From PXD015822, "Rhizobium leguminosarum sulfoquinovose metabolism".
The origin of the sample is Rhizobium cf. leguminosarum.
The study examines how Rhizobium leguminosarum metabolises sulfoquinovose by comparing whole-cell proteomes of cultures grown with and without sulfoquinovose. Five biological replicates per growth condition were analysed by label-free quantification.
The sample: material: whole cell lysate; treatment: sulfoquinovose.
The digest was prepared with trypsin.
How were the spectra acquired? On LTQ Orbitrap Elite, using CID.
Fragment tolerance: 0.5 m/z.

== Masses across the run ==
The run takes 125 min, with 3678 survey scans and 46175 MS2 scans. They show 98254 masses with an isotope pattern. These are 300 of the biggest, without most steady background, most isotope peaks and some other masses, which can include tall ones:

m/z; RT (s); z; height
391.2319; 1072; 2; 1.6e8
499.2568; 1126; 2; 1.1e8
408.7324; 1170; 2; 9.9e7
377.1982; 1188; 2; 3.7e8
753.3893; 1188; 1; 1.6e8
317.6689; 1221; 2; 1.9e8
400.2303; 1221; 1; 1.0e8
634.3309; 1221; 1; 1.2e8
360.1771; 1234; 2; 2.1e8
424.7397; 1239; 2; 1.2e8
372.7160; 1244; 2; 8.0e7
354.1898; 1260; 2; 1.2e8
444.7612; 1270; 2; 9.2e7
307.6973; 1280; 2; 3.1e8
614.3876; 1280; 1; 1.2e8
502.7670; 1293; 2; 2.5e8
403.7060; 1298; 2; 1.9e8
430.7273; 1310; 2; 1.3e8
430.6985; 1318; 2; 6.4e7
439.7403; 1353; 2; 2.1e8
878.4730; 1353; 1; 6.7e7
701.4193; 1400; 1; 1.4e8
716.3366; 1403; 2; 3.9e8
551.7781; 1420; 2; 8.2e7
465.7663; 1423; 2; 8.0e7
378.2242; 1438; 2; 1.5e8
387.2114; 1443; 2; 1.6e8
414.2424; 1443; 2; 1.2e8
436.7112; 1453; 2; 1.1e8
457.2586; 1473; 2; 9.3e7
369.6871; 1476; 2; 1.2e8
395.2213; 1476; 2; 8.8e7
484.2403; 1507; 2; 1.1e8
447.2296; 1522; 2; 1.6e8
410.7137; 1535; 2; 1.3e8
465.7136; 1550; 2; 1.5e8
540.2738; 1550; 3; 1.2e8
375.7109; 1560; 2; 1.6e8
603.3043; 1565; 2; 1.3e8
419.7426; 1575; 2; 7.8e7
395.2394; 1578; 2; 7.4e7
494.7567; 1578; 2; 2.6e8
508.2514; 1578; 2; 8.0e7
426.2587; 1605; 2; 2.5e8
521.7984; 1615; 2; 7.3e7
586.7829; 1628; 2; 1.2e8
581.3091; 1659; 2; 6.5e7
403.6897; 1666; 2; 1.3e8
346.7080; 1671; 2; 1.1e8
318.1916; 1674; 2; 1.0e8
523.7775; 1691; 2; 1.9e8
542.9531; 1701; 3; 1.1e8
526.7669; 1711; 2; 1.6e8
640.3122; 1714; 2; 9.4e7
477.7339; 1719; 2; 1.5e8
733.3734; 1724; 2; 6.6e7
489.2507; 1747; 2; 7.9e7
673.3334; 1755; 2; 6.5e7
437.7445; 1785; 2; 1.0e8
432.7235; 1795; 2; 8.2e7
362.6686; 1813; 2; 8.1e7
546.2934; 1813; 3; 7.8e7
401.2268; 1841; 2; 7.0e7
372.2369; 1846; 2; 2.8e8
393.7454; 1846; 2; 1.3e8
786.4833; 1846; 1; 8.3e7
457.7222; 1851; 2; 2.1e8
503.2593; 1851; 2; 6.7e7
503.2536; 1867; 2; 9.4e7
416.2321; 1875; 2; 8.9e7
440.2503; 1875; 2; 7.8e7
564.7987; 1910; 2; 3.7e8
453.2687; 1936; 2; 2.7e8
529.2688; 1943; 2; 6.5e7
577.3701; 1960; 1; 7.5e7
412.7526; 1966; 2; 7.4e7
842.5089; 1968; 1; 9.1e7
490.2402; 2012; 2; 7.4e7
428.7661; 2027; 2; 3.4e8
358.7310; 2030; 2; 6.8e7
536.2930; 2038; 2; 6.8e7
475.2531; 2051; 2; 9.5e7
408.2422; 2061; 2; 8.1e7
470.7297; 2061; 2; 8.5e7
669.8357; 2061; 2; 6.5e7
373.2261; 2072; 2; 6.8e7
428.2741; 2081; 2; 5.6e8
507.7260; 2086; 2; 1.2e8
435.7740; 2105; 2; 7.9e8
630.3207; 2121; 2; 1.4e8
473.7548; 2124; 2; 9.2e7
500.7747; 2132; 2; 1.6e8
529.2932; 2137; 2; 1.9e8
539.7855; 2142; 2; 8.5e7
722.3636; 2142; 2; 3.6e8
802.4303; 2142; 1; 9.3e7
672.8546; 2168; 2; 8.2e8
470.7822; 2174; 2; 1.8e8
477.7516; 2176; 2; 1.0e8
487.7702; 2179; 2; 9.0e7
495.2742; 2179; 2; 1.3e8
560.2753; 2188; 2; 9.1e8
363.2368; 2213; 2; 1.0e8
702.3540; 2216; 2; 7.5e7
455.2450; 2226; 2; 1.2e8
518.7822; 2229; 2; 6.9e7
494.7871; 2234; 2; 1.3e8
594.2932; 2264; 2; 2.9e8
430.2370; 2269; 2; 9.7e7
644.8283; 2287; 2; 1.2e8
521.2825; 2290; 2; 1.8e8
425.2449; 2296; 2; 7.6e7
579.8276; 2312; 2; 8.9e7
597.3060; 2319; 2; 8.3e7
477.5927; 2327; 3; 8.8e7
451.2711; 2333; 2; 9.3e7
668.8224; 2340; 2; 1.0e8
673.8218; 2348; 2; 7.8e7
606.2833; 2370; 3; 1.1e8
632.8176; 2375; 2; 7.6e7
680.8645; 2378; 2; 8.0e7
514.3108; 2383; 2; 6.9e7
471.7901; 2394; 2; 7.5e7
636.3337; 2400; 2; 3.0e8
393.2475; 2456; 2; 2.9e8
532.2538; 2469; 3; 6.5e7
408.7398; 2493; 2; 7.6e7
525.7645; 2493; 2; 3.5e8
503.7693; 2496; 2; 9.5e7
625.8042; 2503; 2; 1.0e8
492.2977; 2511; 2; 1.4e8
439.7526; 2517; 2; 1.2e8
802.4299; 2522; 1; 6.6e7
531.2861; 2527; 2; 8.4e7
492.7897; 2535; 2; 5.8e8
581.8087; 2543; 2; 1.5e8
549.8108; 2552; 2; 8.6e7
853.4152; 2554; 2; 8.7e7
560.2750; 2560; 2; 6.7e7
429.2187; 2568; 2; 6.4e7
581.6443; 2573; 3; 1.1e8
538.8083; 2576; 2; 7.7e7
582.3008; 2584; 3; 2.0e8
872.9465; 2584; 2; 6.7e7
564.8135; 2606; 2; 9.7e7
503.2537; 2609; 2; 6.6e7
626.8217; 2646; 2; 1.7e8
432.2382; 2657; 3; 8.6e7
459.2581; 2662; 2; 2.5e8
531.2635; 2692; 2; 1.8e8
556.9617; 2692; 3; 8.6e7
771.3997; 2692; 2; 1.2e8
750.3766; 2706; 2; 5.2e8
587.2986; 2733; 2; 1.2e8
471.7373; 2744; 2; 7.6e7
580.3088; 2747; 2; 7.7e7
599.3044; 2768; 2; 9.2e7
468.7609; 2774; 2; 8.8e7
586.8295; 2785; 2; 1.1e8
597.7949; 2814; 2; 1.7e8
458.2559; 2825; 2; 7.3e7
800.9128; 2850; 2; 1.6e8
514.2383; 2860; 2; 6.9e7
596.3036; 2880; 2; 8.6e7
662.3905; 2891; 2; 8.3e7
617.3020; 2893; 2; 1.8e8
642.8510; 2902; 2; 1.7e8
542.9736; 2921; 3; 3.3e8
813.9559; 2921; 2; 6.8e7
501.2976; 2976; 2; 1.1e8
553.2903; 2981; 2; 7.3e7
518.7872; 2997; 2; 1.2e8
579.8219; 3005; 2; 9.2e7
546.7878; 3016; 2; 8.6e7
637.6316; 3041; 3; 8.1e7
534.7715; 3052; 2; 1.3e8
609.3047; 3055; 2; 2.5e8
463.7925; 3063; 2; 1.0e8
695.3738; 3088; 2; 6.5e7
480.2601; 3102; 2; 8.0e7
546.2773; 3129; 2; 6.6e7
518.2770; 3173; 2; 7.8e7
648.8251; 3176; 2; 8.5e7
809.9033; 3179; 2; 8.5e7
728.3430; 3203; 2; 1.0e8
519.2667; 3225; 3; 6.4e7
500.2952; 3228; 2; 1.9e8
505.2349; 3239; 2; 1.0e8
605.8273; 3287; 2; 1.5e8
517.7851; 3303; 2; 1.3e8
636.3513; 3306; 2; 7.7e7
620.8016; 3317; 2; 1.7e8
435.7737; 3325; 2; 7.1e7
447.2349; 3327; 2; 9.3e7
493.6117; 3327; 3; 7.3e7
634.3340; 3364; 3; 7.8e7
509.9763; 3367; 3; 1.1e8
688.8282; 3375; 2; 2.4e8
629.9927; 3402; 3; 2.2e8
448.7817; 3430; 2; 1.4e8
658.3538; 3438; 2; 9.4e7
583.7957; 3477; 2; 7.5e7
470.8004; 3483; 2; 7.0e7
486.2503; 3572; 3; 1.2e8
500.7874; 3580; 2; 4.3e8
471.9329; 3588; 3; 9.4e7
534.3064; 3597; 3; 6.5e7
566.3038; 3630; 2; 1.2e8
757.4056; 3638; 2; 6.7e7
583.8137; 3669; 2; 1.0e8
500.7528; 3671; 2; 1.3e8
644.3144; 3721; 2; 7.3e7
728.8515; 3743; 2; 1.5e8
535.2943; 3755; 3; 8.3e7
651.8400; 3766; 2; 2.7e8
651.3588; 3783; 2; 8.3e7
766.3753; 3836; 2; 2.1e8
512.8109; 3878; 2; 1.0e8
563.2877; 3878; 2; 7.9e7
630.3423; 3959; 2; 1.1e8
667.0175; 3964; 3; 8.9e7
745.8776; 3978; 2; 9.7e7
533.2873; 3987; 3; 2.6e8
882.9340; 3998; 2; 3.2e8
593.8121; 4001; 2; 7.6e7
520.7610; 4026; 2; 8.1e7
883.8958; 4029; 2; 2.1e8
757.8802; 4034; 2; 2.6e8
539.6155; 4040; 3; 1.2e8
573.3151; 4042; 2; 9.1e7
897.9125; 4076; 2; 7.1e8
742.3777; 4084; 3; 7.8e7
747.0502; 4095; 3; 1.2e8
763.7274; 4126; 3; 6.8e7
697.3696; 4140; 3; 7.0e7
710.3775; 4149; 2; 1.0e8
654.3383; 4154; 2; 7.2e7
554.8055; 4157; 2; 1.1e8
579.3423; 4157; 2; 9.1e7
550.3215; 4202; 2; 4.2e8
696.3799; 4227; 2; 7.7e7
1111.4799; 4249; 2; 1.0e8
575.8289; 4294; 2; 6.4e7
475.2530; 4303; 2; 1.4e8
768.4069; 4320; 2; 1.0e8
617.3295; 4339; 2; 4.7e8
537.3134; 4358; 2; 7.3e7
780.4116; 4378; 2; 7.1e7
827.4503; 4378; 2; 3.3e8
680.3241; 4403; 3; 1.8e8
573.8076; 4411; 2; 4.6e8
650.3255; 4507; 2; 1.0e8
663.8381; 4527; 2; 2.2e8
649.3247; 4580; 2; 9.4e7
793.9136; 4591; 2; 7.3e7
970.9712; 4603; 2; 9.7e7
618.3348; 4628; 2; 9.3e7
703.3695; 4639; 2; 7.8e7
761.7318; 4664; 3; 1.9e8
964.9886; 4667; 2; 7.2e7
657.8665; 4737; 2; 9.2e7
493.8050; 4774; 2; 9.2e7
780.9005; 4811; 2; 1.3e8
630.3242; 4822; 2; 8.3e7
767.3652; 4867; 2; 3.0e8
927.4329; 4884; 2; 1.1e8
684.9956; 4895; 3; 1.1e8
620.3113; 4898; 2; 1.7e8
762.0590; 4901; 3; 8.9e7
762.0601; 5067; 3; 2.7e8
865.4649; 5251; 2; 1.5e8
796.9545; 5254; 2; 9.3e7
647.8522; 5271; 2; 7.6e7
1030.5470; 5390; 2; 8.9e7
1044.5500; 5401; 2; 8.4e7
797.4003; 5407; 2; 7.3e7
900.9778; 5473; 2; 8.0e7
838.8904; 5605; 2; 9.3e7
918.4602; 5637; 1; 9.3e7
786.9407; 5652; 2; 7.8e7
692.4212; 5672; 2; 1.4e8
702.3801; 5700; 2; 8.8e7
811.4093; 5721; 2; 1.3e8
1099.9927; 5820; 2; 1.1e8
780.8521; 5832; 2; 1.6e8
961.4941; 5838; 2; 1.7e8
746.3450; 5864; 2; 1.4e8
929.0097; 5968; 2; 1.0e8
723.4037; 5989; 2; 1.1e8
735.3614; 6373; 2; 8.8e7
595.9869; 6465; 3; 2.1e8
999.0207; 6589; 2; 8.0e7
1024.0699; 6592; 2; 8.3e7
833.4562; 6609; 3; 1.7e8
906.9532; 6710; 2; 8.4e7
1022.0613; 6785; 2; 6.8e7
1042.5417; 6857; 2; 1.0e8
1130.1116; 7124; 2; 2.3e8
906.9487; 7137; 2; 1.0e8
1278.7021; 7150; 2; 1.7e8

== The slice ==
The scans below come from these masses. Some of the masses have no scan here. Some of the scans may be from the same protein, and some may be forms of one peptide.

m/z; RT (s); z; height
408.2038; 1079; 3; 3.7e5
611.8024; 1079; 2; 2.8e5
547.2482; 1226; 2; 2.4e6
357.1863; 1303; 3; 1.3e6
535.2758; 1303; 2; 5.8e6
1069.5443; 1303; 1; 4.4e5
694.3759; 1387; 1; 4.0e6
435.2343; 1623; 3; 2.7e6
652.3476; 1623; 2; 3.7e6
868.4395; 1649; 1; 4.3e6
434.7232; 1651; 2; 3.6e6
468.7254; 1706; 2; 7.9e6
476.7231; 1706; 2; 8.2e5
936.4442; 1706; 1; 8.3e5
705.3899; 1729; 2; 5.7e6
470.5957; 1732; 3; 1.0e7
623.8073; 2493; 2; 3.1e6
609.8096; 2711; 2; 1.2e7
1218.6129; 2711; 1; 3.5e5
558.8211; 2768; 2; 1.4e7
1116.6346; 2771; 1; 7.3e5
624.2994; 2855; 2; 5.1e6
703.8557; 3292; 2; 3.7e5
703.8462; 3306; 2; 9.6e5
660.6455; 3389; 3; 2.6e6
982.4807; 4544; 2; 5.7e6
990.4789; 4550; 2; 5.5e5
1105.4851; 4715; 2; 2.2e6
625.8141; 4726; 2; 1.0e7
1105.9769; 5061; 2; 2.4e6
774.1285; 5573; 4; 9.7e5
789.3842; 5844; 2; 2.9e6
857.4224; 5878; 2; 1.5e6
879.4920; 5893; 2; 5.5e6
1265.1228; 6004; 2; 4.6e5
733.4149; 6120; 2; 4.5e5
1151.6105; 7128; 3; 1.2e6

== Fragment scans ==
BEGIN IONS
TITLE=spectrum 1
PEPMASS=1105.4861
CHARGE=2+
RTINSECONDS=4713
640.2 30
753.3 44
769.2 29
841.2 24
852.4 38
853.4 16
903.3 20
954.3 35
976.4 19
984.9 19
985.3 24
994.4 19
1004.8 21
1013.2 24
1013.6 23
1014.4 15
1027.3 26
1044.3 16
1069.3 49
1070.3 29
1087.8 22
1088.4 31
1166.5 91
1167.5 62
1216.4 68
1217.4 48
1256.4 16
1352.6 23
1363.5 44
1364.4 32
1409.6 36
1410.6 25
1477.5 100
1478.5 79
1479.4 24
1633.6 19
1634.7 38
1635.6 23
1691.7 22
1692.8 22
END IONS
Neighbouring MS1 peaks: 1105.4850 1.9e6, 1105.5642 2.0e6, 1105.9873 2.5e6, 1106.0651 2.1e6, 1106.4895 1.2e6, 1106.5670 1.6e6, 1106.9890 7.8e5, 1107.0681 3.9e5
Proposed sequence: LAYDNGVNFFDNAEGYESGK
Probability correct: 90%
Fragment annotation:
1477.5	y13
1478.5	y13 isotope
1216.4	y11
1069.3	y10
1217.4	y11 isotope
1363.5	y12
954.3	y9
1364.4	y12 isotope
640.2	y6
769.2	y7
1070.3	y10 isotope
1013.2	y18++
976.4	b9-H2O
1633.6	y15
994.4	b9
1256.4	b11

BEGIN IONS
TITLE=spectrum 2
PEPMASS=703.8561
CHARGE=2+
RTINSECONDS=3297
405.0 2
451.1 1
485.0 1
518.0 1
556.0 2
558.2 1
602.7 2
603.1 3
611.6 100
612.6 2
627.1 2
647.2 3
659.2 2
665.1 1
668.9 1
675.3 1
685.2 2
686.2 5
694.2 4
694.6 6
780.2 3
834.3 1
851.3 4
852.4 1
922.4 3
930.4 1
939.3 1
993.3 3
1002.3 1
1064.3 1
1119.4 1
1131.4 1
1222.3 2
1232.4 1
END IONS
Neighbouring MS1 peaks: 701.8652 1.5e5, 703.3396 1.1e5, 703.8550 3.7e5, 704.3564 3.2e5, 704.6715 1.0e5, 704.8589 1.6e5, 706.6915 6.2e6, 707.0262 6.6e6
Proposed sequence: AAEAAAAADFIETR
Probability correct: 90%
Fragment annotation:
694.6	precursor-H2O++
851.3	y7
922.4	y8
780.2	y6
647.2	y5-H2O
993.3	y9
556.0	b7
852.4	y7 isotope

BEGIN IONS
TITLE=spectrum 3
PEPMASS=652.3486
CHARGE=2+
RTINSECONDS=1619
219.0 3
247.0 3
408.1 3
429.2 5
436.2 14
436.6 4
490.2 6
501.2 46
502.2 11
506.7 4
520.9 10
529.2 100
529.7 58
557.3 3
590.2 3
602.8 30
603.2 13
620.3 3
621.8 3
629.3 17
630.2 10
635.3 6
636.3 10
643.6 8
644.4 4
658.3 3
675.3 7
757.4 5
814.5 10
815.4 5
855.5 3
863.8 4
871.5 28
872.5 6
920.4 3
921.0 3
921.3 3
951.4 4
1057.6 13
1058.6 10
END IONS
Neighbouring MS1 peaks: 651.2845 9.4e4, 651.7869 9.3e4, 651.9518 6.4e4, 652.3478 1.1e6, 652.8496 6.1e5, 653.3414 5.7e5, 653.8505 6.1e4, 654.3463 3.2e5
Proposed sequence: VFWGGQKPTQR
Probability correct: 99%
Fragment annotation:
529.7	y9++
501.2	y4
602.8	y10++
871.5	y8
629.3	y5
436.2	y8++
1057.6	y9
502.2	y4 isotope
814.5	y7
1058.6	y9 isotope
643.6	precursor-H2O++
675.3	b6
490.2	b4
815.4	y7 isotope
757.4	y6
247.0	b2
219.0	a2
658.3	b6-NH3

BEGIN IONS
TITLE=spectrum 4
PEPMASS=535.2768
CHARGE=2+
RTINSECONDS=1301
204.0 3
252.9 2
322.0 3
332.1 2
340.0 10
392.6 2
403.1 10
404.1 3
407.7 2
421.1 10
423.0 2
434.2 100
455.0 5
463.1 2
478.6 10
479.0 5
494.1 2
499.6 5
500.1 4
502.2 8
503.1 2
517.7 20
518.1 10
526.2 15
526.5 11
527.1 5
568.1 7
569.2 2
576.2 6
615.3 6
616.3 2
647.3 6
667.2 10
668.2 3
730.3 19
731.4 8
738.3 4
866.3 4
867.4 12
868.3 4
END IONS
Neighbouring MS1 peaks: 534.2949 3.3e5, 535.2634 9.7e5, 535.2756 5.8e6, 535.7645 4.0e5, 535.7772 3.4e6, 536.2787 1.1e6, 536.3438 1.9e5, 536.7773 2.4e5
Proposed sequence: AMHDLVAQGK
Probability correct: 99%
Fragment annotation:
434.2	y8++
730.3	y7
526.2	precursor-H2O++
867.4	y8
340.0	b3
403.1	y4
667.2	b6
502.2	y5
731.4	y7 isotope
568.1	b5
615.3	y6
455.0	b4
499.6	y9++
868.3	y8 isotope
866.3	b8
738.3	b7
404.1	y4 isotope
322.0	b3-H2O
668.2	b6 isotope
204.0	y2
616.3	y6 isotope
569.2	b5 isotope
503.1	y5 isotope
332.1	y3

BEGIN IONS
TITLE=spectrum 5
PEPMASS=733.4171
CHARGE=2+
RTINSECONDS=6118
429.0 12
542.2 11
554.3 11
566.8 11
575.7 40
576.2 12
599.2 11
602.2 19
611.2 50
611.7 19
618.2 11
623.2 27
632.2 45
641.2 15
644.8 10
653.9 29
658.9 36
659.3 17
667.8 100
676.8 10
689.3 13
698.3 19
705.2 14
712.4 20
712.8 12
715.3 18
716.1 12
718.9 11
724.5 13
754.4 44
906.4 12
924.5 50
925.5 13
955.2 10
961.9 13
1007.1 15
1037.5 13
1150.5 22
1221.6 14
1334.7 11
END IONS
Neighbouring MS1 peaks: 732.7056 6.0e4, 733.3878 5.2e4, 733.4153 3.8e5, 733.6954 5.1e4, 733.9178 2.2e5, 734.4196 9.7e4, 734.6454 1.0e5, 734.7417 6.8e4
Proposed sequence: LADEIGLSITHLAL
Probability correct: 65%
Other possibilities: LADEIGISITHLAL - 35%
These differ only by I and L, which have the same mass.
Fragment annotation, taking the likeliest candidate:
667.8	b13++ or y13-H2O++
924.5	y9
632.2	b12++ or y12-H2O++
754.4	y7
575.7	b11++
1150.5	b11
712.4	b7
641.2	y12++
1037.5	y10
724.5	precursor-H2O++
925.5	y9 isotope
429.0	b4
1334.7	b13
554.3	y5
599.2	b6
542.2	b5
676.8	y13++

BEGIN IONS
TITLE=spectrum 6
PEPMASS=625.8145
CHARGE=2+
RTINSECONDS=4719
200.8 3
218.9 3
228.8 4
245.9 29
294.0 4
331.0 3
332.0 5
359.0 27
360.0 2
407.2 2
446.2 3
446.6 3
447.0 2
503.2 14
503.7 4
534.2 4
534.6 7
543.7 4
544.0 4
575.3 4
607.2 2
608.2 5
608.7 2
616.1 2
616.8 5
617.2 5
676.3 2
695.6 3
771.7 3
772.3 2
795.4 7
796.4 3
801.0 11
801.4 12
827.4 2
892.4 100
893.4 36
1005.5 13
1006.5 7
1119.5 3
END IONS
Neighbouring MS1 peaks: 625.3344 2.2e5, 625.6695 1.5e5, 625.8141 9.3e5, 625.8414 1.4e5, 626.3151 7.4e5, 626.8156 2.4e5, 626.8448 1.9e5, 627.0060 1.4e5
Proposed sequence: MNLPGYEWLK
Probability correct: 99%
Fragment annotation:
892.4	y7
893.4	y7 isotope
245.9	b2
359.0	b3
503.2	y8++
1005.5	y8
795.4	y6
1006.5	y8 isotope
616.8	precursor-H2O++
575.3	y4
1119.5	y9
446.2	y3
796.4	y6 isotope
360.0	b3 isotope
676.3	b6

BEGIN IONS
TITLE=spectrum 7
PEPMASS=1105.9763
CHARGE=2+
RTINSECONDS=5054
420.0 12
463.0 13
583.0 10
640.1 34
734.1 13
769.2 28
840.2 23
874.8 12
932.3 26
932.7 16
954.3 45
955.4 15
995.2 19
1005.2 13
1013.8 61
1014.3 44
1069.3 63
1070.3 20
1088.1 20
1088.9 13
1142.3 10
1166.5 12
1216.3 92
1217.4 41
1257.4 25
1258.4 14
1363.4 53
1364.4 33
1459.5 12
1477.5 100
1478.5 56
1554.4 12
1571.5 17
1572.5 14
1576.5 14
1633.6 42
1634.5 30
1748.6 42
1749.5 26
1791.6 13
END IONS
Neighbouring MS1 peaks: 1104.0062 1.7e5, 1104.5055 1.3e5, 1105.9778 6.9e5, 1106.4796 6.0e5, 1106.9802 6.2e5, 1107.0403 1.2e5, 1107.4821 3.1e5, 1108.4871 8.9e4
Against scan 1, this peptide measures about 0.98 Da heavier. Shared peaks include that scan's y6, y7, y9, y10, y11, y12, y13 and y15.
Proposed sequence: LAYDN(deam)GVNFFDNAEGYESGK
Probability correct: 95%
Fragment annotation:
1477.5	y13
1216.3	y11
1069.3	y10
1013.8	y18++
1478.5	y13 isotope
1363.4	y12
954.3	y9
1748.6	y16
1633.6	y15
1217.4	y11 isotope
640.1	y6
1364.4	y12 isotope
1634.5	y15 isotope
769.2	y7
1749.5	y16 isotope
932.3	y17++
1257.4	b11
840.2	y8
1070.3	y10 isotope
995.2	b9
1571.5	b14
955.4	y9 isotope
1576.5	y14
1572.5	b14 isotope
1258.4	b11 isotope
1791.6	b16
734.1	b7
463.0	b4
1554.4	b14-NH3
874.8	y16++
420.0	y4
1459.5	y13-H2O
583.0	y5
1142.3	b10

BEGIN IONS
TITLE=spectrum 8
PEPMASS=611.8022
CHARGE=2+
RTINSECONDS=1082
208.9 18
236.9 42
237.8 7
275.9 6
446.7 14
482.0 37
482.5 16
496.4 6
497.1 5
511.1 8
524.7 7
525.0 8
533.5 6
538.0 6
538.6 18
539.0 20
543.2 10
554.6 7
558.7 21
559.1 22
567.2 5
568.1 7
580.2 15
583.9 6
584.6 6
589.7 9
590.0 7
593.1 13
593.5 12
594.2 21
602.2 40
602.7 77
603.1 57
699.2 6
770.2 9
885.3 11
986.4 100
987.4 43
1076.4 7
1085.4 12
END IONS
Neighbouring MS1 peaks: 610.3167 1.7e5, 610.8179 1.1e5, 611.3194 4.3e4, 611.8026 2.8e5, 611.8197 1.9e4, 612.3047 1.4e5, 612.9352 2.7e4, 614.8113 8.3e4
Proposed sequence: HVTDAC(cam)HAALK
Probability correct: 99%
Fragment annotation:
986.4	y9
602.7	precursor-H2O++
987.4	y9 isotope
236.9	b2
482.0	b9++
208.9	a2
538.6	b10++
446.7	b8++
1085.4	y10
885.3	y8
543.2	y10++
770.2	y7
1076.4	b10
699.2	y6

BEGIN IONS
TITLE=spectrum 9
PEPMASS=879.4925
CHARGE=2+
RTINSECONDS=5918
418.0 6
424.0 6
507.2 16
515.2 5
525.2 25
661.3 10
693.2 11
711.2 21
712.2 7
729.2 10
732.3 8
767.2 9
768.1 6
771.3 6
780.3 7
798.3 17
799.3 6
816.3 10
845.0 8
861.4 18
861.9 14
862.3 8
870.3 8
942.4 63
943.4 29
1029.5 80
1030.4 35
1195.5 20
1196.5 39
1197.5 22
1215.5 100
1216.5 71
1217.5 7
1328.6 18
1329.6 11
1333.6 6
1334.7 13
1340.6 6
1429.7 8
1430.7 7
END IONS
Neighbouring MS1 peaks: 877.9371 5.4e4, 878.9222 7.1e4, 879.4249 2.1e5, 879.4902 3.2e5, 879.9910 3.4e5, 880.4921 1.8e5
Proposed sequence: GLGTTIWSPLASGVLTGK
Probability correct: 90%
Fragment annotation:
1215.5	y12
1029.5	y11
1216.5	y12 isotope
942.4	y10
1030.4	y11 isotope
943.4	y10 isotope
525.2	b6-H2O
711.2	b7-H2O
1328.6	y13
798.3	b8-H2O
1329.6	y13 isotope
729.2	b7
816.3	b8
661.3	y7
1429.7	y14
732.3	y8
870.3	precursor-H2O++
712.2	b7-H2O isotope
1430.7	y14 isotope
418.0	y4
1340.6	b14

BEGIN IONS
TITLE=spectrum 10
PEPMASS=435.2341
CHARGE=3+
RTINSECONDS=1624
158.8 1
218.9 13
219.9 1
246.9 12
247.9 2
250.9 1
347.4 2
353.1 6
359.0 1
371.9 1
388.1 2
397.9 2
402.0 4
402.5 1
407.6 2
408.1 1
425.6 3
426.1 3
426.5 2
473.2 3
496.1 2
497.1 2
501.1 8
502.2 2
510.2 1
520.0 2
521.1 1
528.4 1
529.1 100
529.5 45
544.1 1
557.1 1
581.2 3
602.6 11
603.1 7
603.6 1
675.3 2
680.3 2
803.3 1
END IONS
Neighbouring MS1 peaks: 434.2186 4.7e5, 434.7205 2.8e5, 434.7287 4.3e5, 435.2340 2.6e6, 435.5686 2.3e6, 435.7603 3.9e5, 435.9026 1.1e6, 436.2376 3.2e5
Same neutral mass as scan 3, at another charge and at about the same time. Shared peaks include scan 3's b2, y4 and y10++.
Proposed sequence: VFWGGQKPTQR
Probability correct: 98%
Fragment annotation:
529.1	y9++
218.9	a2
246.9	b2
602.6	y10++
501.1	y4
353.1	y9+++
407.6	y7++
502.2	y4 isotope

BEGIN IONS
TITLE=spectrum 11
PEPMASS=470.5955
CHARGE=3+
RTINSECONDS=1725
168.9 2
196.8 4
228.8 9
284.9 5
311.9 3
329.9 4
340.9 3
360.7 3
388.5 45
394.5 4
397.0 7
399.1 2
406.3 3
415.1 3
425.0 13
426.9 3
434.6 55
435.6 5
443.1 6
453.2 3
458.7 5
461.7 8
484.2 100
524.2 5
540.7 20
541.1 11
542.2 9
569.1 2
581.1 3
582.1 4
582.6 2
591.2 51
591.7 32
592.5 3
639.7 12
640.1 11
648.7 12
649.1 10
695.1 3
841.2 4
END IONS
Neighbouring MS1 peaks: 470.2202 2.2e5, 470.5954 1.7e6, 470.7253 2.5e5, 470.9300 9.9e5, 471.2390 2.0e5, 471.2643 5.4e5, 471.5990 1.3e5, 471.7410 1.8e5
Proposed sequence: IDTIVGNKPEAPR
Probability correct: 99%
Fragment annotation:
484.2	y9++
434.6	y8++
591.2	y11++
540.7	y10++
425.0	b4-H2O
639.7	y12-H2O++
648.7	y12++
228.8	b2
397.0	y7-H2O++
443.1	b4
284.9	y5++
524.2	b5-H2O
841.2	b8
329.9	b3
581.1	b6-H2O
415.1	a4
311.9	b3-H2O
569.1	y5

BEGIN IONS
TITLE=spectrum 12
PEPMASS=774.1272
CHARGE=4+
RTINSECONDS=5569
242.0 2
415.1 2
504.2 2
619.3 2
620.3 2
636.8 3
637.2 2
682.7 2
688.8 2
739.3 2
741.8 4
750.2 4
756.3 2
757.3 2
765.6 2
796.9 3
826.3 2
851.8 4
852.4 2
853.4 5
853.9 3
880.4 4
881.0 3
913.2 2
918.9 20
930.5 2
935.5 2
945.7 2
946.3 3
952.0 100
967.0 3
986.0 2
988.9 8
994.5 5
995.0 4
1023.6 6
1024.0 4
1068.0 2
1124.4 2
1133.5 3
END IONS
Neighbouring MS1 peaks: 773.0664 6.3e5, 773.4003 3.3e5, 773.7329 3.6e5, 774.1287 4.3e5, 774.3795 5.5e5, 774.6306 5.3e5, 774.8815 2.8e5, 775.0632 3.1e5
Proposed sequence: LQVDYLDLYFC(cam)HRPDIDTPVEETVR
Probability correct: 90%
Fragment annotation:
853.4	b13-H2O++
242.0	b2
619.3	b5
930.5	y8

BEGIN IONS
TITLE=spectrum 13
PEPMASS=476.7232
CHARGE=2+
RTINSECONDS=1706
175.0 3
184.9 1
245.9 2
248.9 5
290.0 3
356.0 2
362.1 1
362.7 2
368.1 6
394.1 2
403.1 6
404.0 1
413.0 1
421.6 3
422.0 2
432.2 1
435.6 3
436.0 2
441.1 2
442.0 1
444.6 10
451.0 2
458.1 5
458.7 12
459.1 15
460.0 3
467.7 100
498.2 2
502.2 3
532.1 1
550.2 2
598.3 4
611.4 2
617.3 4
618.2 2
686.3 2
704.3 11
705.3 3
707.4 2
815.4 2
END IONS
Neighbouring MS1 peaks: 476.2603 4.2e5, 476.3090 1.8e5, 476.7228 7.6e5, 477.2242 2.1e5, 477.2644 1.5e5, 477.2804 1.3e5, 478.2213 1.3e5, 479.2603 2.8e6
Proposed sequence: M(ox)TSDVLDR
Probability correct: 99%
Fragment annotation:
467.7	precursor-H2O++
704.3	y6
403.1	y3
248.9	b2
617.3	y5
175.0	y1
290.0	y2
705.3	y6 isotope
502.2	y4
618.2	y5 isotope
404.0	y3 isotope

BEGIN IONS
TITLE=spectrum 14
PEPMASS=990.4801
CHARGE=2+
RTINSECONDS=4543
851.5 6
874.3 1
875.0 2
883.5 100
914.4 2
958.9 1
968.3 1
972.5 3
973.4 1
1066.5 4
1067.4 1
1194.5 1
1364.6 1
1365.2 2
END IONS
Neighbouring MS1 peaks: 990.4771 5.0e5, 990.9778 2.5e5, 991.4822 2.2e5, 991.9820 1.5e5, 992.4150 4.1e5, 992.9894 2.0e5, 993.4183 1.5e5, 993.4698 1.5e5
Proposed sequence: ITPPTM(ox)EQPQYNIFER
Probability correct: 60%
Other possibilities: something else - 40%
Fragment annotation:
883.5	y14++
1066.5	y8
914.4	b8
1067.4	y8 isotope

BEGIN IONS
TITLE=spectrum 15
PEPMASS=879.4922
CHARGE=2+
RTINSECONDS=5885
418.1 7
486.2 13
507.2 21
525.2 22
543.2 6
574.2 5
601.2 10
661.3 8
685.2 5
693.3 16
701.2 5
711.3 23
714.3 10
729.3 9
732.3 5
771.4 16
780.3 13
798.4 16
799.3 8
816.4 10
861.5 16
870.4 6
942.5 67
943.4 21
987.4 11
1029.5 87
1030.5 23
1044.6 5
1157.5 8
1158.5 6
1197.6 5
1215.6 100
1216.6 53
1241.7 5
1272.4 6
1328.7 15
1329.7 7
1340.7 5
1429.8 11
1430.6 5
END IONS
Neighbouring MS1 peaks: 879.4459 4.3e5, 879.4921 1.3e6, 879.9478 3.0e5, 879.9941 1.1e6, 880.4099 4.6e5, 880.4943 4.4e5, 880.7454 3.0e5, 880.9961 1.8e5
Same precursor as scan 9. Shared peaks include scan 9's y4, y7, y8, y10, y11, y12, y13 and y14.
Proposed sequence: GLGTTIWSPLASGVLTGK
Probability correct: 99%
Fragment annotation:
1215.6	y12
1029.5	y11
942.5	y10
1216.6	y12 isotope
1030.5	y11 isotope
711.3	b7-H2O
525.2	b6-H2O
943.4	y10 isotope
798.4	b8-H2O
1328.7	y13
1429.8	y14
714.3	y8-H2O
816.4	b8
729.3	b7
799.3	b8-H2O isotope
661.3	y7
418.1	y4
1329.7	y13 isotope
870.4	precursor-H2O++
543.2	b6
1197.6	y12-H2O
701.2	a7
1340.7	b14
732.3	y8
574.2	y6
1241.7	b13

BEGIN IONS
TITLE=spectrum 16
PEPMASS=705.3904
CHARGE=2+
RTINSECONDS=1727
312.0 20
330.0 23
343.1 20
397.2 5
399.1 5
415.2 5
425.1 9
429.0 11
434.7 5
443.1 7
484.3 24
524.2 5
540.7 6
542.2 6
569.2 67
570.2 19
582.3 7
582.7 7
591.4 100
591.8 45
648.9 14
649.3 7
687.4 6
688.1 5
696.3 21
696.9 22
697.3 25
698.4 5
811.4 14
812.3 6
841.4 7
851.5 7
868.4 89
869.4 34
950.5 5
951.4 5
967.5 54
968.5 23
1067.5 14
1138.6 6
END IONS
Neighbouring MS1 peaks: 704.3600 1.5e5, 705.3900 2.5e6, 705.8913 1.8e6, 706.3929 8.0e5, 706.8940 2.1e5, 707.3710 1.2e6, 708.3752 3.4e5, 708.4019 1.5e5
Same neutral mass as scan 11, at another charge and at about the same time. The peaks in common include scan 11's b4, b8, y5, y8++, y9++, y10++, y11++ and y12++.
Proposed sequence: IDTIVGNKPEAPR
Probability correct: 99%
Fragment annotation:
591.4	y11++
868.4	y8
569.2	y5
967.5	y9
869.4	y8 isotope
697.3	y6
484.3	y9++
330.0	b3
968.5	y9 isotope
312.0	b3-H2O
343.1	y3
570.2	y5 isotope
811.4	y7
1067.5	b10
648.9	y12++
425.1	b4-H2O
443.1	b4
851.5	y8-NH3
841.4	b8
540.7	y10++
1138.6	b11
812.3	y7 isotope
542.2	b5
950.5	y9-NH3
524.2	b5-H2O
698.4	y6 isotope
397.2	y7-H2O++
434.7	y8++
415.2	a4

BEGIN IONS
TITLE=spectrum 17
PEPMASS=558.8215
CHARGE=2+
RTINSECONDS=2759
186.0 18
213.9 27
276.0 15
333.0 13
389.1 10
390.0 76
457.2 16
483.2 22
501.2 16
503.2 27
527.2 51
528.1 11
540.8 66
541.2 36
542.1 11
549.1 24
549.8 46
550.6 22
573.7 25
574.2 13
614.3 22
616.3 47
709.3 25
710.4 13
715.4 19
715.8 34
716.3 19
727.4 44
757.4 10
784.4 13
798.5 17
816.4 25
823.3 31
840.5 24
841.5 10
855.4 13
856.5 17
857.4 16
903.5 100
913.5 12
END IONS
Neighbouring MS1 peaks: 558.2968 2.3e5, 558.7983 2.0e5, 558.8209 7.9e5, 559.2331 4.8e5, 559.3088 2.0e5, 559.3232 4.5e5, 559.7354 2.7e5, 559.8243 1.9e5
Proposed sequence: NVSTVILGASR
Probability correct: 99%
Fragment annotation:
903.5	y9
390.0	y4
616.3	y6
549.8	precursor-H2O++
727.4	b7
503.2	y5
213.9	b2
816.4	y8
709.3	b7-H2O
483.2	b5-H2O
614.3	b6
715.4	y7
186.0	a2
501.2	b5
333.0	y3
710.4	b7-H2O isotope
784.4	b8
855.4	b9

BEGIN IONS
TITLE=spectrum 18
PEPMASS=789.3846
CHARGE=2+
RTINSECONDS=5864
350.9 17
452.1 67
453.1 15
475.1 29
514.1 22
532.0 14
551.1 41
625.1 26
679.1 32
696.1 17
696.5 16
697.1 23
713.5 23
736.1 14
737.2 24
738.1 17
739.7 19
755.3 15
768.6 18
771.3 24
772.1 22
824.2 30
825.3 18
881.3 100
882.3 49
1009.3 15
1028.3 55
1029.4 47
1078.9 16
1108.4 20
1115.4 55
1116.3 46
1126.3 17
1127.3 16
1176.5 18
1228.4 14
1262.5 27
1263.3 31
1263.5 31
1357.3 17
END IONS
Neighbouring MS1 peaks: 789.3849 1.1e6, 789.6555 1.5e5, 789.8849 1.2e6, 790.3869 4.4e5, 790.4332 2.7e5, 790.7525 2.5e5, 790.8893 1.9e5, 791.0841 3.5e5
Proposed sequence: VSEFSFGSWVTFGK
Probability correct: 99%
Fragment annotation:
881.3	y8
452.1	y4
1115.4	y10
1028.3	y9
882.3	y8 isotope
1116.3	y10 isotope
551.1	y5
679.1	b6-H2O
824.2	y7
1262.5	y11
737.2	y6
697.1	b6
1108.4	b10-H2O
739.7	y13++
825.3	y7 isotope
1126.3	b10
350.9	y3
696.1	y12++
453.1	y4 isotope
1009.3	b9-H2O
736.1	b7-H2O
532.0	b5-H2O

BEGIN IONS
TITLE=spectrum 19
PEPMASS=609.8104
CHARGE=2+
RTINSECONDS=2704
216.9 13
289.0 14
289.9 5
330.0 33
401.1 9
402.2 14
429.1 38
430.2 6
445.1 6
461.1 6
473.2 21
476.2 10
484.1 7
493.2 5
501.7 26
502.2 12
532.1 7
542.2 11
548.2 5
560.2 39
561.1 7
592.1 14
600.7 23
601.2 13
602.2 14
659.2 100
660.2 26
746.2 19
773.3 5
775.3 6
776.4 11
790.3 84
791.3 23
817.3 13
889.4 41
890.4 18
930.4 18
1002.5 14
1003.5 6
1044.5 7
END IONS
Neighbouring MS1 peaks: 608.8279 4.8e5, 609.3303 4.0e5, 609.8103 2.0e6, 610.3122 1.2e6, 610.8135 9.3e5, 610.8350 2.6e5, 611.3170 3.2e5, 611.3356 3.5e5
Proposed sequence: SEIVMGEALNR
Probability correct: 99%
Fragment annotation:
659.2	y6
790.3	y7
889.4	y8
560.2	b5
429.1	b4
330.0	b3
660.2	y6 isotope
501.7	y9++
791.3	y7 isotope
600.7	precursor-H2O++
473.2	y4
746.2	b7
890.4	y8 isotope
930.4	b9
402.2	y3
602.2	y5
289.0	y2
1002.5	y9
216.9	b2
817.3	b8
542.2	b5-H2O
401.1	a4
1044.5	b10
532.1	a5
561.1	b5 isotope
445.1	y8++
430.2	b4 isotope
1003.5	y9 isotope
773.3	y7-NH3

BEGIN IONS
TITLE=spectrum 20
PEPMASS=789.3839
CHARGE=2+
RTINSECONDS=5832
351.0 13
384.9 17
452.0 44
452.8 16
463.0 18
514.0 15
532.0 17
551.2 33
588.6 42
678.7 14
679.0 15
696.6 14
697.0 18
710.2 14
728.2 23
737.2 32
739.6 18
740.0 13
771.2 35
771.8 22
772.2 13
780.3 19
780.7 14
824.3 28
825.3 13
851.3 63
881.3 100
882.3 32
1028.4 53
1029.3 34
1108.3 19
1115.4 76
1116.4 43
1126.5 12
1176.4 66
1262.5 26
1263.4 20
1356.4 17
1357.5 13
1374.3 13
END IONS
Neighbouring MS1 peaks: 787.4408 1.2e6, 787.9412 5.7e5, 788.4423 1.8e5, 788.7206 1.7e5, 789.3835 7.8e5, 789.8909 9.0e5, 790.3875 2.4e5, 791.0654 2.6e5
Same precursor as scan 18. Shared peaks include scan 18's y5, y6, y7, y8, y9, y10, y11 and y13++.
Proposed sequence: VSEFSFGSWVTFGK
Probability correct: 99%
Fragment annotation:
881.3	y8
1115.4	y10
1028.4	y9
452.0	y4
1116.4	y10 isotope
1029.3	y9 isotope
551.2	y5
737.2	y6
882.3	y8 isotope
824.3	y7
1262.5	y11
1263.4	y11 isotope
1108.3	b10-H2O
780.3	precursor-H2O++
697.0	b6
463.0	b4
739.6	y13++
1356.4	b12-H2O
532.0	b5-H2O
452.8	y4 isotope
679.0	b6-H2O
696.6	y12++
1357.5	b12-H2O isotope
351.0	y3
825.3	y7 isotope
1126.5	b10

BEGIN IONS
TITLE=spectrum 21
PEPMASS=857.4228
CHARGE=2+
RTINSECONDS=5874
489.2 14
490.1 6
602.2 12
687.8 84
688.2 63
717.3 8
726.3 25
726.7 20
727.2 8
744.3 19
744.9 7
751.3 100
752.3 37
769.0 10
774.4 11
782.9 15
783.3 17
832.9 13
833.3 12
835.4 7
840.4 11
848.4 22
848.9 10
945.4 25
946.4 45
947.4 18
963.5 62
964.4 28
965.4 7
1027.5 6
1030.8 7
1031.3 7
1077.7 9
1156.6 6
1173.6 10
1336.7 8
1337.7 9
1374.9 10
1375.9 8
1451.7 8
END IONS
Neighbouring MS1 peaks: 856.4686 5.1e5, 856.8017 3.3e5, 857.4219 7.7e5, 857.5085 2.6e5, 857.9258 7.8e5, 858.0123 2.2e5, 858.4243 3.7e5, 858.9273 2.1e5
Proposed sequence: QKVESDYLPLYDLM
Probability correct: 90%
Fragment annotation:
751.3	y6
963.5	b8
946.4	b8-NH3
752.3	y6 isotope
964.4	b8 isotope
945.4	b8-H2O
726.3	b12++
848.4	precursor-H2O++
947.4	b8-NH3 isotope
782.9	b13++
833.3	b7-NH3
1173.6	b10
1451.7	b12
1336.7	b11
1156.6	b10-NH3
1027.5	y8

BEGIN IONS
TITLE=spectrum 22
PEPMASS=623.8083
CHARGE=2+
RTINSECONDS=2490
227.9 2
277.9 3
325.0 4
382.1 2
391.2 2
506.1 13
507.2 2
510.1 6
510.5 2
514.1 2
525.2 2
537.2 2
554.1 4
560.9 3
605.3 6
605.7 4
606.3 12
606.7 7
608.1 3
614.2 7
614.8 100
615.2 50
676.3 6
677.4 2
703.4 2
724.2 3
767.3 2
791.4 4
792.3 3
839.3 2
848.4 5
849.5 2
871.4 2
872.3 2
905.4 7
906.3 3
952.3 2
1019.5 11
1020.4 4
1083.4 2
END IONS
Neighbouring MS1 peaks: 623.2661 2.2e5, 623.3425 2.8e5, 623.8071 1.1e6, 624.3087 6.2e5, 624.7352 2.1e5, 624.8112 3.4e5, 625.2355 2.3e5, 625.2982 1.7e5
Proposed sequence: QVNGGDAVDLMK
Probability correct: 99%
Fragment annotation:
614.8	precursor-H2O++
506.1	y4
1019.5	y10
905.4	y9
605.3	y5
676.3	y6
848.4	y8
791.4	y7
1020.4	y10 isotope
554.1	b6-NH3
325.0	b3-NH3
724.2	b8-NH3
792.3	y7 isotope
906.3	y9 isotope
1083.4	b11-NH3
507.2	y4 isotope
677.4	y6 isotope
849.5	y8 isotope
391.2	y3

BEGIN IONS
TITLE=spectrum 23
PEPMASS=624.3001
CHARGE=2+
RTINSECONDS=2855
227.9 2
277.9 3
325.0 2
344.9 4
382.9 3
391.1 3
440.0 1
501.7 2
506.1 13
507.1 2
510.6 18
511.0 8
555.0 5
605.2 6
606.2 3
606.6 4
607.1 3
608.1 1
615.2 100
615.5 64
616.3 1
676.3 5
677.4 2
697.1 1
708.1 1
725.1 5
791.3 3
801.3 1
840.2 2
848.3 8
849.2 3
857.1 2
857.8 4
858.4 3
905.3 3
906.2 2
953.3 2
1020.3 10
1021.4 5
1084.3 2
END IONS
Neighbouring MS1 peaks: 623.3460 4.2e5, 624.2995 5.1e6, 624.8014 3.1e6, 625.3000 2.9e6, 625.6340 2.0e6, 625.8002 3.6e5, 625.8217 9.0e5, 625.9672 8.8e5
Proposed sequence: QVDGGDAVDLMK
Probability correct: 99%
Fragment annotation:
615.2	precursor-H2O++
510.6	y10++
506.1	y4
1020.3	y10
848.3	y8
605.2	y5
555.0	b6-NH3
1021.4	y10 isotope
676.3	y6
725.1	b8-NH3
791.3	y7
391.1	y3
606.2	y5 isotope
277.9	y2
382.9	b4-NH3
905.3	y9
849.2	y8 isotope
1084.3	b11-NH3
840.2	b9-NH3
501.7	y10-H2O++
325.0	b3-H2O
677.4	y6 isotope
906.2	y9 isotope
953.3	b10-NH3
507.1	y4 isotope

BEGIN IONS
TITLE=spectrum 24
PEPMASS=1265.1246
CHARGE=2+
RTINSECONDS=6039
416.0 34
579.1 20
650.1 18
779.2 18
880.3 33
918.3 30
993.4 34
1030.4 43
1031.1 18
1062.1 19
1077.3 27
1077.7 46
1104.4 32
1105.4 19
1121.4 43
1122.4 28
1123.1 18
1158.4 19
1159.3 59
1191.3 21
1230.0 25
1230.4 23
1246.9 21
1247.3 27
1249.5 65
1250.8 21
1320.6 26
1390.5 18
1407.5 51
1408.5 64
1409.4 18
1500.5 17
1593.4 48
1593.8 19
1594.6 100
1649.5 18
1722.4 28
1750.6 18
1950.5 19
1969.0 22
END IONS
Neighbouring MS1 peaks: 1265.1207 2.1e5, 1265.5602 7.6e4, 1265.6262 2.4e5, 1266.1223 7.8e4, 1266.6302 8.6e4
Proposed sequence: VLYWGTSEWSAQQLTEAYAVAR
Probability correct: 99%
Fragment annotation:
1249.5	y11
1408.5	b12
1159.3	y20++
1407.5	y13
1077.7	y19++
1121.4	y10
416.0	y4
993.4	y9
880.3	y8
1104.4	b9-H2O
918.3	b8-H2O
1122.4	b9
1320.6	y12
1191.3	b10-H2O
579.1	y5
1593.8	y14
1105.4	b9-H2O isotope
1409.4	b12 isotope
1750.6	b15
1390.5	b12-H2O
650.1	y6
779.2	y7

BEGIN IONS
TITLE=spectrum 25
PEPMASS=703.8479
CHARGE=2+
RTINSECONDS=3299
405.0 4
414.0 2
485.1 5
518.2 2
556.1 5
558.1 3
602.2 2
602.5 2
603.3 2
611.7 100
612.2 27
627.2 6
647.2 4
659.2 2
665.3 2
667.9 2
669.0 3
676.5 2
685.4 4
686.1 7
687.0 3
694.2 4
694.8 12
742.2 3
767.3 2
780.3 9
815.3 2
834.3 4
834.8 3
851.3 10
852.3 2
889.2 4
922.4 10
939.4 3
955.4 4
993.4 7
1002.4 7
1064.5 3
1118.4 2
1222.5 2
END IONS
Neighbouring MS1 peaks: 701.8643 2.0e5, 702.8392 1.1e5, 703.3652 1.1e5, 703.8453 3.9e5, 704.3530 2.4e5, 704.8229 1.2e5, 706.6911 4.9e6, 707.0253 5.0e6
The same precursor as scan 2 and at about the same time. Recurring here: scan 2's b7, y6, y7, y8 and y9.
Proposed sequence: AAEAAAAADFIETR
Probability correct: 99%
Fragment annotation:
694.8	precursor-H2O++
851.3	y7
922.4	y8
780.3	y6
993.4	y9
1002.4	b11
627.2	b8
556.1	b7
485.1	b6
647.2	y5-H2O
889.2	b10
834.3	y7-NH3
405.0	y3
1064.5	y10
742.2	b9
665.3	y5
414.0	b5
518.2	y4
852.3	y7 isotope

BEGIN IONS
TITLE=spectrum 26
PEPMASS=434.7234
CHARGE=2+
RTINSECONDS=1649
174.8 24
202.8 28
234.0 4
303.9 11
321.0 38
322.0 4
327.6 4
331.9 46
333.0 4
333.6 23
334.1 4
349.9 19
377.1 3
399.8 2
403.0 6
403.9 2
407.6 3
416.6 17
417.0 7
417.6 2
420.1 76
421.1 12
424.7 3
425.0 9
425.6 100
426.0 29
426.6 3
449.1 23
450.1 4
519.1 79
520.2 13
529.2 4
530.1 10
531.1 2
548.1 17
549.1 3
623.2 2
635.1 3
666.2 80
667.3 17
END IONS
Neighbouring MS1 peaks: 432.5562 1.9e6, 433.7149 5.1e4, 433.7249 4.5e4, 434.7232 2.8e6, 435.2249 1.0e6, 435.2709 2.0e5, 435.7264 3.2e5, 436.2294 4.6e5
Proposed sequence: DSFVVSSK
Probability correct: 99%
Fragment annotation:
425.6	precursor-H2O++
666.2	y6
519.1	y5
420.1	y4
331.9	b3-H2O
321.0	y3
202.8	b2
174.8	a2
333.6	y6++
449.1	b4
349.9	b3
667.3	y6 isotope
548.1	b5
520.2	y5 isotope
421.1	y4 isotope
303.9	y3-NH3
530.1	b5-H2O
403.0	y4-NH3
450.1	b4 isotope
234.0	y2
377.1	y7++
549.1	b5 isotope
635.1	b6
531.1	b5-H2O isotope
403.9	y4-NH3 isotope

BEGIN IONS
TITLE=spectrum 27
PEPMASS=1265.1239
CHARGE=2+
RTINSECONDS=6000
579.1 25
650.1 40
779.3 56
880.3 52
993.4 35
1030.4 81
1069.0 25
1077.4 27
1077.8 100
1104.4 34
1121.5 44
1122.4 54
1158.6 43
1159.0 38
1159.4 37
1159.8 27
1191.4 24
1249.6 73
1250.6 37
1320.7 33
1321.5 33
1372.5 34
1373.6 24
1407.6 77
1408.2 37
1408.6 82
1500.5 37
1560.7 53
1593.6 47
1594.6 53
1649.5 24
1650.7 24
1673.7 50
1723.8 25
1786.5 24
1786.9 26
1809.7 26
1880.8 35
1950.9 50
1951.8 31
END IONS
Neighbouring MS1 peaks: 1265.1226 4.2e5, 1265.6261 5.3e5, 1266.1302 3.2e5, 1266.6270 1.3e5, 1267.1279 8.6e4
Same precursor as scan 24. Recurring here: that scan's y9, y10, y11, y12, y13, y14, y19++ and y20++.
Proposed sequence: VLYWGTSEWSAQQLTEAYAVAR
Probability correct: 99%
Fragment annotation:
1077.8	y19++
1408.6	b12
1407.6	y13
1249.6	y11
779.3	y7
1122.4	b9
1594.6	y14 isotope
880.3	y8
1950.9	b17
1593.6	y14
1121.5	y10
650.1	y6
1159.0	y20++
1250.6	y11 isotope
993.4	y9
1104.4	b9-H2O
1321.5	y12 isotope
1320.7	y12
1951.8	b17 isotope
1809.7	y16
579.1	y5
1650.7	b14 isotope
1649.5	b14
1191.4	b10-H2O

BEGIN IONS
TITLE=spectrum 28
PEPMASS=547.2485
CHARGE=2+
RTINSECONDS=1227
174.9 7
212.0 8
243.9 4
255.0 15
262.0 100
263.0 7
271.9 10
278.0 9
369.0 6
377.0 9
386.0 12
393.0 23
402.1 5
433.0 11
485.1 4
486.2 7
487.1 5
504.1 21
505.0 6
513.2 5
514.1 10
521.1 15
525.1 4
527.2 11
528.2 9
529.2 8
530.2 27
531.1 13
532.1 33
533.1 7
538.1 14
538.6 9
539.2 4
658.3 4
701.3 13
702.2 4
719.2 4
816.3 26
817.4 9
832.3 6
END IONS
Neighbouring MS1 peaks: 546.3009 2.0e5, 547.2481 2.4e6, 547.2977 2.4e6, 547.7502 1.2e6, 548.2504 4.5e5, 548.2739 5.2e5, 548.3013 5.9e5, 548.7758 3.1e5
Proposed sequence: YNDGVPADSR
Probability correct: 99%
Fragment annotation:
262.0	y2
532.1	b5-NH3
816.3	y8
393.0	b3
521.1	a5
538.1	precursor-H2O++
701.3	y7
527.2	y5-H2O
433.0	b4-NH3
278.0	b2
817.4	y8 isotope
377.0	y3
174.9	y1
533.1	b5-NH3 isotope
832.3	b8
702.2	y7 isotope

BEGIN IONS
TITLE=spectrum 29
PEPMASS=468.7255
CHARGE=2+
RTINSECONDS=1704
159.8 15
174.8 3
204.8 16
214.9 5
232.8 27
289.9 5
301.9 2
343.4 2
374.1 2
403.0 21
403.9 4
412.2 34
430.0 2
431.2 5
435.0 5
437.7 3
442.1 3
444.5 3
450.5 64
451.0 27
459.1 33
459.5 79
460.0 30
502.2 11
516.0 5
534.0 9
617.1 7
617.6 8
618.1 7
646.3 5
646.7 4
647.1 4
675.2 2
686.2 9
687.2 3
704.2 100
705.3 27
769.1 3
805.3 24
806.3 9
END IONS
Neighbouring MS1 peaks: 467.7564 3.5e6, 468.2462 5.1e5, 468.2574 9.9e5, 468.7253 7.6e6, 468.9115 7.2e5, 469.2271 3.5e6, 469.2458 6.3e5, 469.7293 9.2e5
Against scan 13, this peptide measures about 16.00 Da lighter. Recurring here: scan 13's y1, y2, y3, y4, y5 and y6. Shifted by that mass: that scan's b2 to 232.8.
Proposed sequence: MTSDVLDR
Probability correct: 99%
Fragment annotation:
704.2	y6
459.5	precursor-H2O++
232.8	b2
705.3	y6 isotope
805.3	y7
403.0	y3
204.8	a2
502.2	y4
686.2	y6-H2O
534.0	b5
806.3	y7 isotope
617.1	y5
214.9	b2-H2O
435.0	b4
516.0	b5-H2O
289.9	y2
403.9	y3 isotope
174.8	y1
301.9	b3-H2O

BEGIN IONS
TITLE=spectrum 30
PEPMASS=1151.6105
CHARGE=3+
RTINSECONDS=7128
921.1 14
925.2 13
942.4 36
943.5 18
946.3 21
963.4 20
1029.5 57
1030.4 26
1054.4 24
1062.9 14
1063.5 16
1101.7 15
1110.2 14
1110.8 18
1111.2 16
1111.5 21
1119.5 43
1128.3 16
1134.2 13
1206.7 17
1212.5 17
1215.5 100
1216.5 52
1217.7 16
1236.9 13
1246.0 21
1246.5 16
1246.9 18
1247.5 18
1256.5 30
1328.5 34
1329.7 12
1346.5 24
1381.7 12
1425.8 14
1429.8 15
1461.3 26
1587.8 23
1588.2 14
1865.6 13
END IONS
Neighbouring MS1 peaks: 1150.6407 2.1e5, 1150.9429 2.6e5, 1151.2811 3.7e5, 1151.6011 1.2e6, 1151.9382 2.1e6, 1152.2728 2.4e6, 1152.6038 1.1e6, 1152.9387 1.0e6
Compared with scan 9, this peptide measures about 1694.84 Da heavier. Shared peaks include scan 9's y10, y11, y12, y13 and y14.
Proposed sequence: QKVESDYLPLYDLMGLGTTIWSPLASGVLTGK
Probability correct: 60%
Other possibilities: something else - 40%
Fragment annotation:
1215.5	y12
1029.5	y11
1216.5	y12 isotope
1119.5	b20++
942.4	y10
1328.5	y13
1256.5	b22++
1030.4	y11 isotope
1054.4	b19-NH3++ or b19-H2O++
1587.8	y16
946.3	b8-NH3
1246.0	y24++
963.4	b8
1247.5	b22-NH3++ or b22-H2O++
943.5	y10 isotope
1212.5	b21++
1063.5	b19++
1429.8	y14
1329.7	y13 isotope

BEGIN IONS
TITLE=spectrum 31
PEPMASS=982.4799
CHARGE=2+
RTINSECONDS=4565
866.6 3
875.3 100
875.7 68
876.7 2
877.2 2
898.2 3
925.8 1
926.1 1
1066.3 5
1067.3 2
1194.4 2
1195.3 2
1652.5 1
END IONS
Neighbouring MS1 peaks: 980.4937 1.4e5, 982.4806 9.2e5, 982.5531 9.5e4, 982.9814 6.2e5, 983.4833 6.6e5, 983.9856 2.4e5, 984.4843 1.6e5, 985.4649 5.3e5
Proposed sequence: ITPPTMEQPQYNIFER
Probability correct: 90%
Fragment annotation:
875.3	y14++
1066.3	y8
898.2	b8
1067.3	y8 isotope

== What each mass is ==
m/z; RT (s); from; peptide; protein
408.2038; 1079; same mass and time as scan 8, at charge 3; HVTDAC(cam)HAALK; Aldo/keto reductase (A0A6P0B4K8)
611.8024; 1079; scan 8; HVTDAC(cam)HAALK; Aldo/keto reductase (A0A6P0B4K8)
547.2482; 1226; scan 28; YNDGVPADSR; Aldo/keto reductase (A0A6P0B4K8) (or a close relative)
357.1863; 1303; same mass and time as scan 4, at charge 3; AMHDLVAQGK; Aldo/keto reductase (A0A6P0B4K8)
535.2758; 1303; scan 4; AMHDLVAQGK; Aldo/keto reductase (A0A6P0B4K8)
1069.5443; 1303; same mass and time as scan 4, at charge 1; AMHDLVAQGK; Aldo/keto reductase (A0A6P0B4K8)
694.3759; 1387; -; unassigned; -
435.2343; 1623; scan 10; VFWGGQKPTQR; Aldo/keto reductase (A0A6P0B4K8)
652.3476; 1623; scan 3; VFWGGQKPTQR; Aldo/keto reductase (A0A6P0B4K8)
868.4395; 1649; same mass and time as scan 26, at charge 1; DSFVVSSK; Aldo/keto reductase (A0A6P0B4K8)
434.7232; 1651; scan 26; DSFVVSSK; Aldo/keto reductase (A0A6P0B4K8)
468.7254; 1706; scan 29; MTSDVLDR; Aldo/keto reductase (A0A6P0B4K8)
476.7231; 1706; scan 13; M(ox)TSDVLDR; Aldo/keto reductase (A0A6P0B4K8)
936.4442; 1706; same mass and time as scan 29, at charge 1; MTSDVLDR; Aldo/keto reductase (A0A6P0B4K8)
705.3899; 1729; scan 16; IDTIVGNKPEAPR; a variant or close relative of Aldo/keto reductase (A0A6P0B4K8)
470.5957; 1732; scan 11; IDTIVGNKPEAPR; a variant or close relative of Aldo/keto reductase (A0A6P0B4K8)
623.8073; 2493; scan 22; QVNGGDAVDLMK; Aldo/keto reductase (A0A6P0B4K8)
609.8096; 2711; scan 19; SEIVMGEALNR; Aldo/keto reductase (A0A6P0B4K8)
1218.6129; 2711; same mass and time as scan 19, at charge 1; SEIVMGEALNR; Aldo/keto reductase (A0A6P0B4K8)
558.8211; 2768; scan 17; NVSTVILGASR; Aldo/keto reductase (A0A6P0B4K8)
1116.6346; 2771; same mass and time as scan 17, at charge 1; NVSTVILGASR; Aldo/keto reductase (A0A6P0B4K8)
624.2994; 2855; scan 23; QVDGGDAVDLMK; Aldo/keto reductase (A0A6P0B4K8) (or a close relative)
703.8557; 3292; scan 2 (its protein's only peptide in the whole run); AAEAAAAADFIETR; Cyclic beta-1,2-glucan ABC transporter (A0A1L3ZEI3) (rests on one peptide)
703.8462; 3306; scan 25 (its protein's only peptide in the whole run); AAEAAAAADFIETR; Cyclic beta-1,2-glucan ABC transporter (A0A1L3ZEI3) (rests on one peptide)
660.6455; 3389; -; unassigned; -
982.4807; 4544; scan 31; ITPPTMEQPQYNIFER; Aldo/keto reductase (A0A6P0B4K8)
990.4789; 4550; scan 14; ITPPTM(ox)EQPQYNIFER (uncertain); Aldo/keto reductase (A0A6P0B4K8), if the peptide is right
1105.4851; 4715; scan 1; LAYDNGVNFFDNAEGYESGK; Aldo/keto reductase (A0A6P0B4K8)
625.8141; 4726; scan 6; MNLPGYEWLK; Aldo/keto reductase (A0A6P0B4K8)
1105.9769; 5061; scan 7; LAYDN(deam)GVNFFDNAEGYESGK; Aldo/keto reductase (A0A6P0B4K8)
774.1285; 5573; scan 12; LQVDYLDLYFC(cam)HRPDIDTPVEETVR; a variant or close relative of Aldo/keto reductase (A0A6P0B4K8)
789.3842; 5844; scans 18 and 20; VSEFSFGSWVTFGK; Aldo/keto reductase (A0A6P0B4K8)
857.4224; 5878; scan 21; QKVESDYLPLYDLM; Aldo/keto reductase (A0A6P0B4K8)
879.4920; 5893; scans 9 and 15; GLGTTIWSPLASGVLTGK; Aldo/keto reductase (A0A6P0B4K8)
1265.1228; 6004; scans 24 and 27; VLYWGTSEWSAQQLTEAYAVAR; Aldo/keto reductase (A0A6P0B4K8)
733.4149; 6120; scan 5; LADEIGLSITHLAL (I or L uncertain); Aldo/keto reductase (A0A6P0B4K8)
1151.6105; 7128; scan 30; QKVESDYLPLYDLMGLGTTIWSPLASGVLTGK (uncertain); Aldo/keto reductase (A0A6P0B4K8), if the peptide is right

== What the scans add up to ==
- Scans 1, 3, 4, 5, 6, 7, 8, 9, 10, 11, 12, 13, 15, 16, 17, 18, 19, 20, 21, 22, 23, 24, 26, 27, 28, 29 and 31: 20 peptides of Aldo/keto reductase (GR204_12580, A0A6P0B4K8, Rhizobium leguminosarum) or of its close relatives. Scans 14 and 30 may belong here too.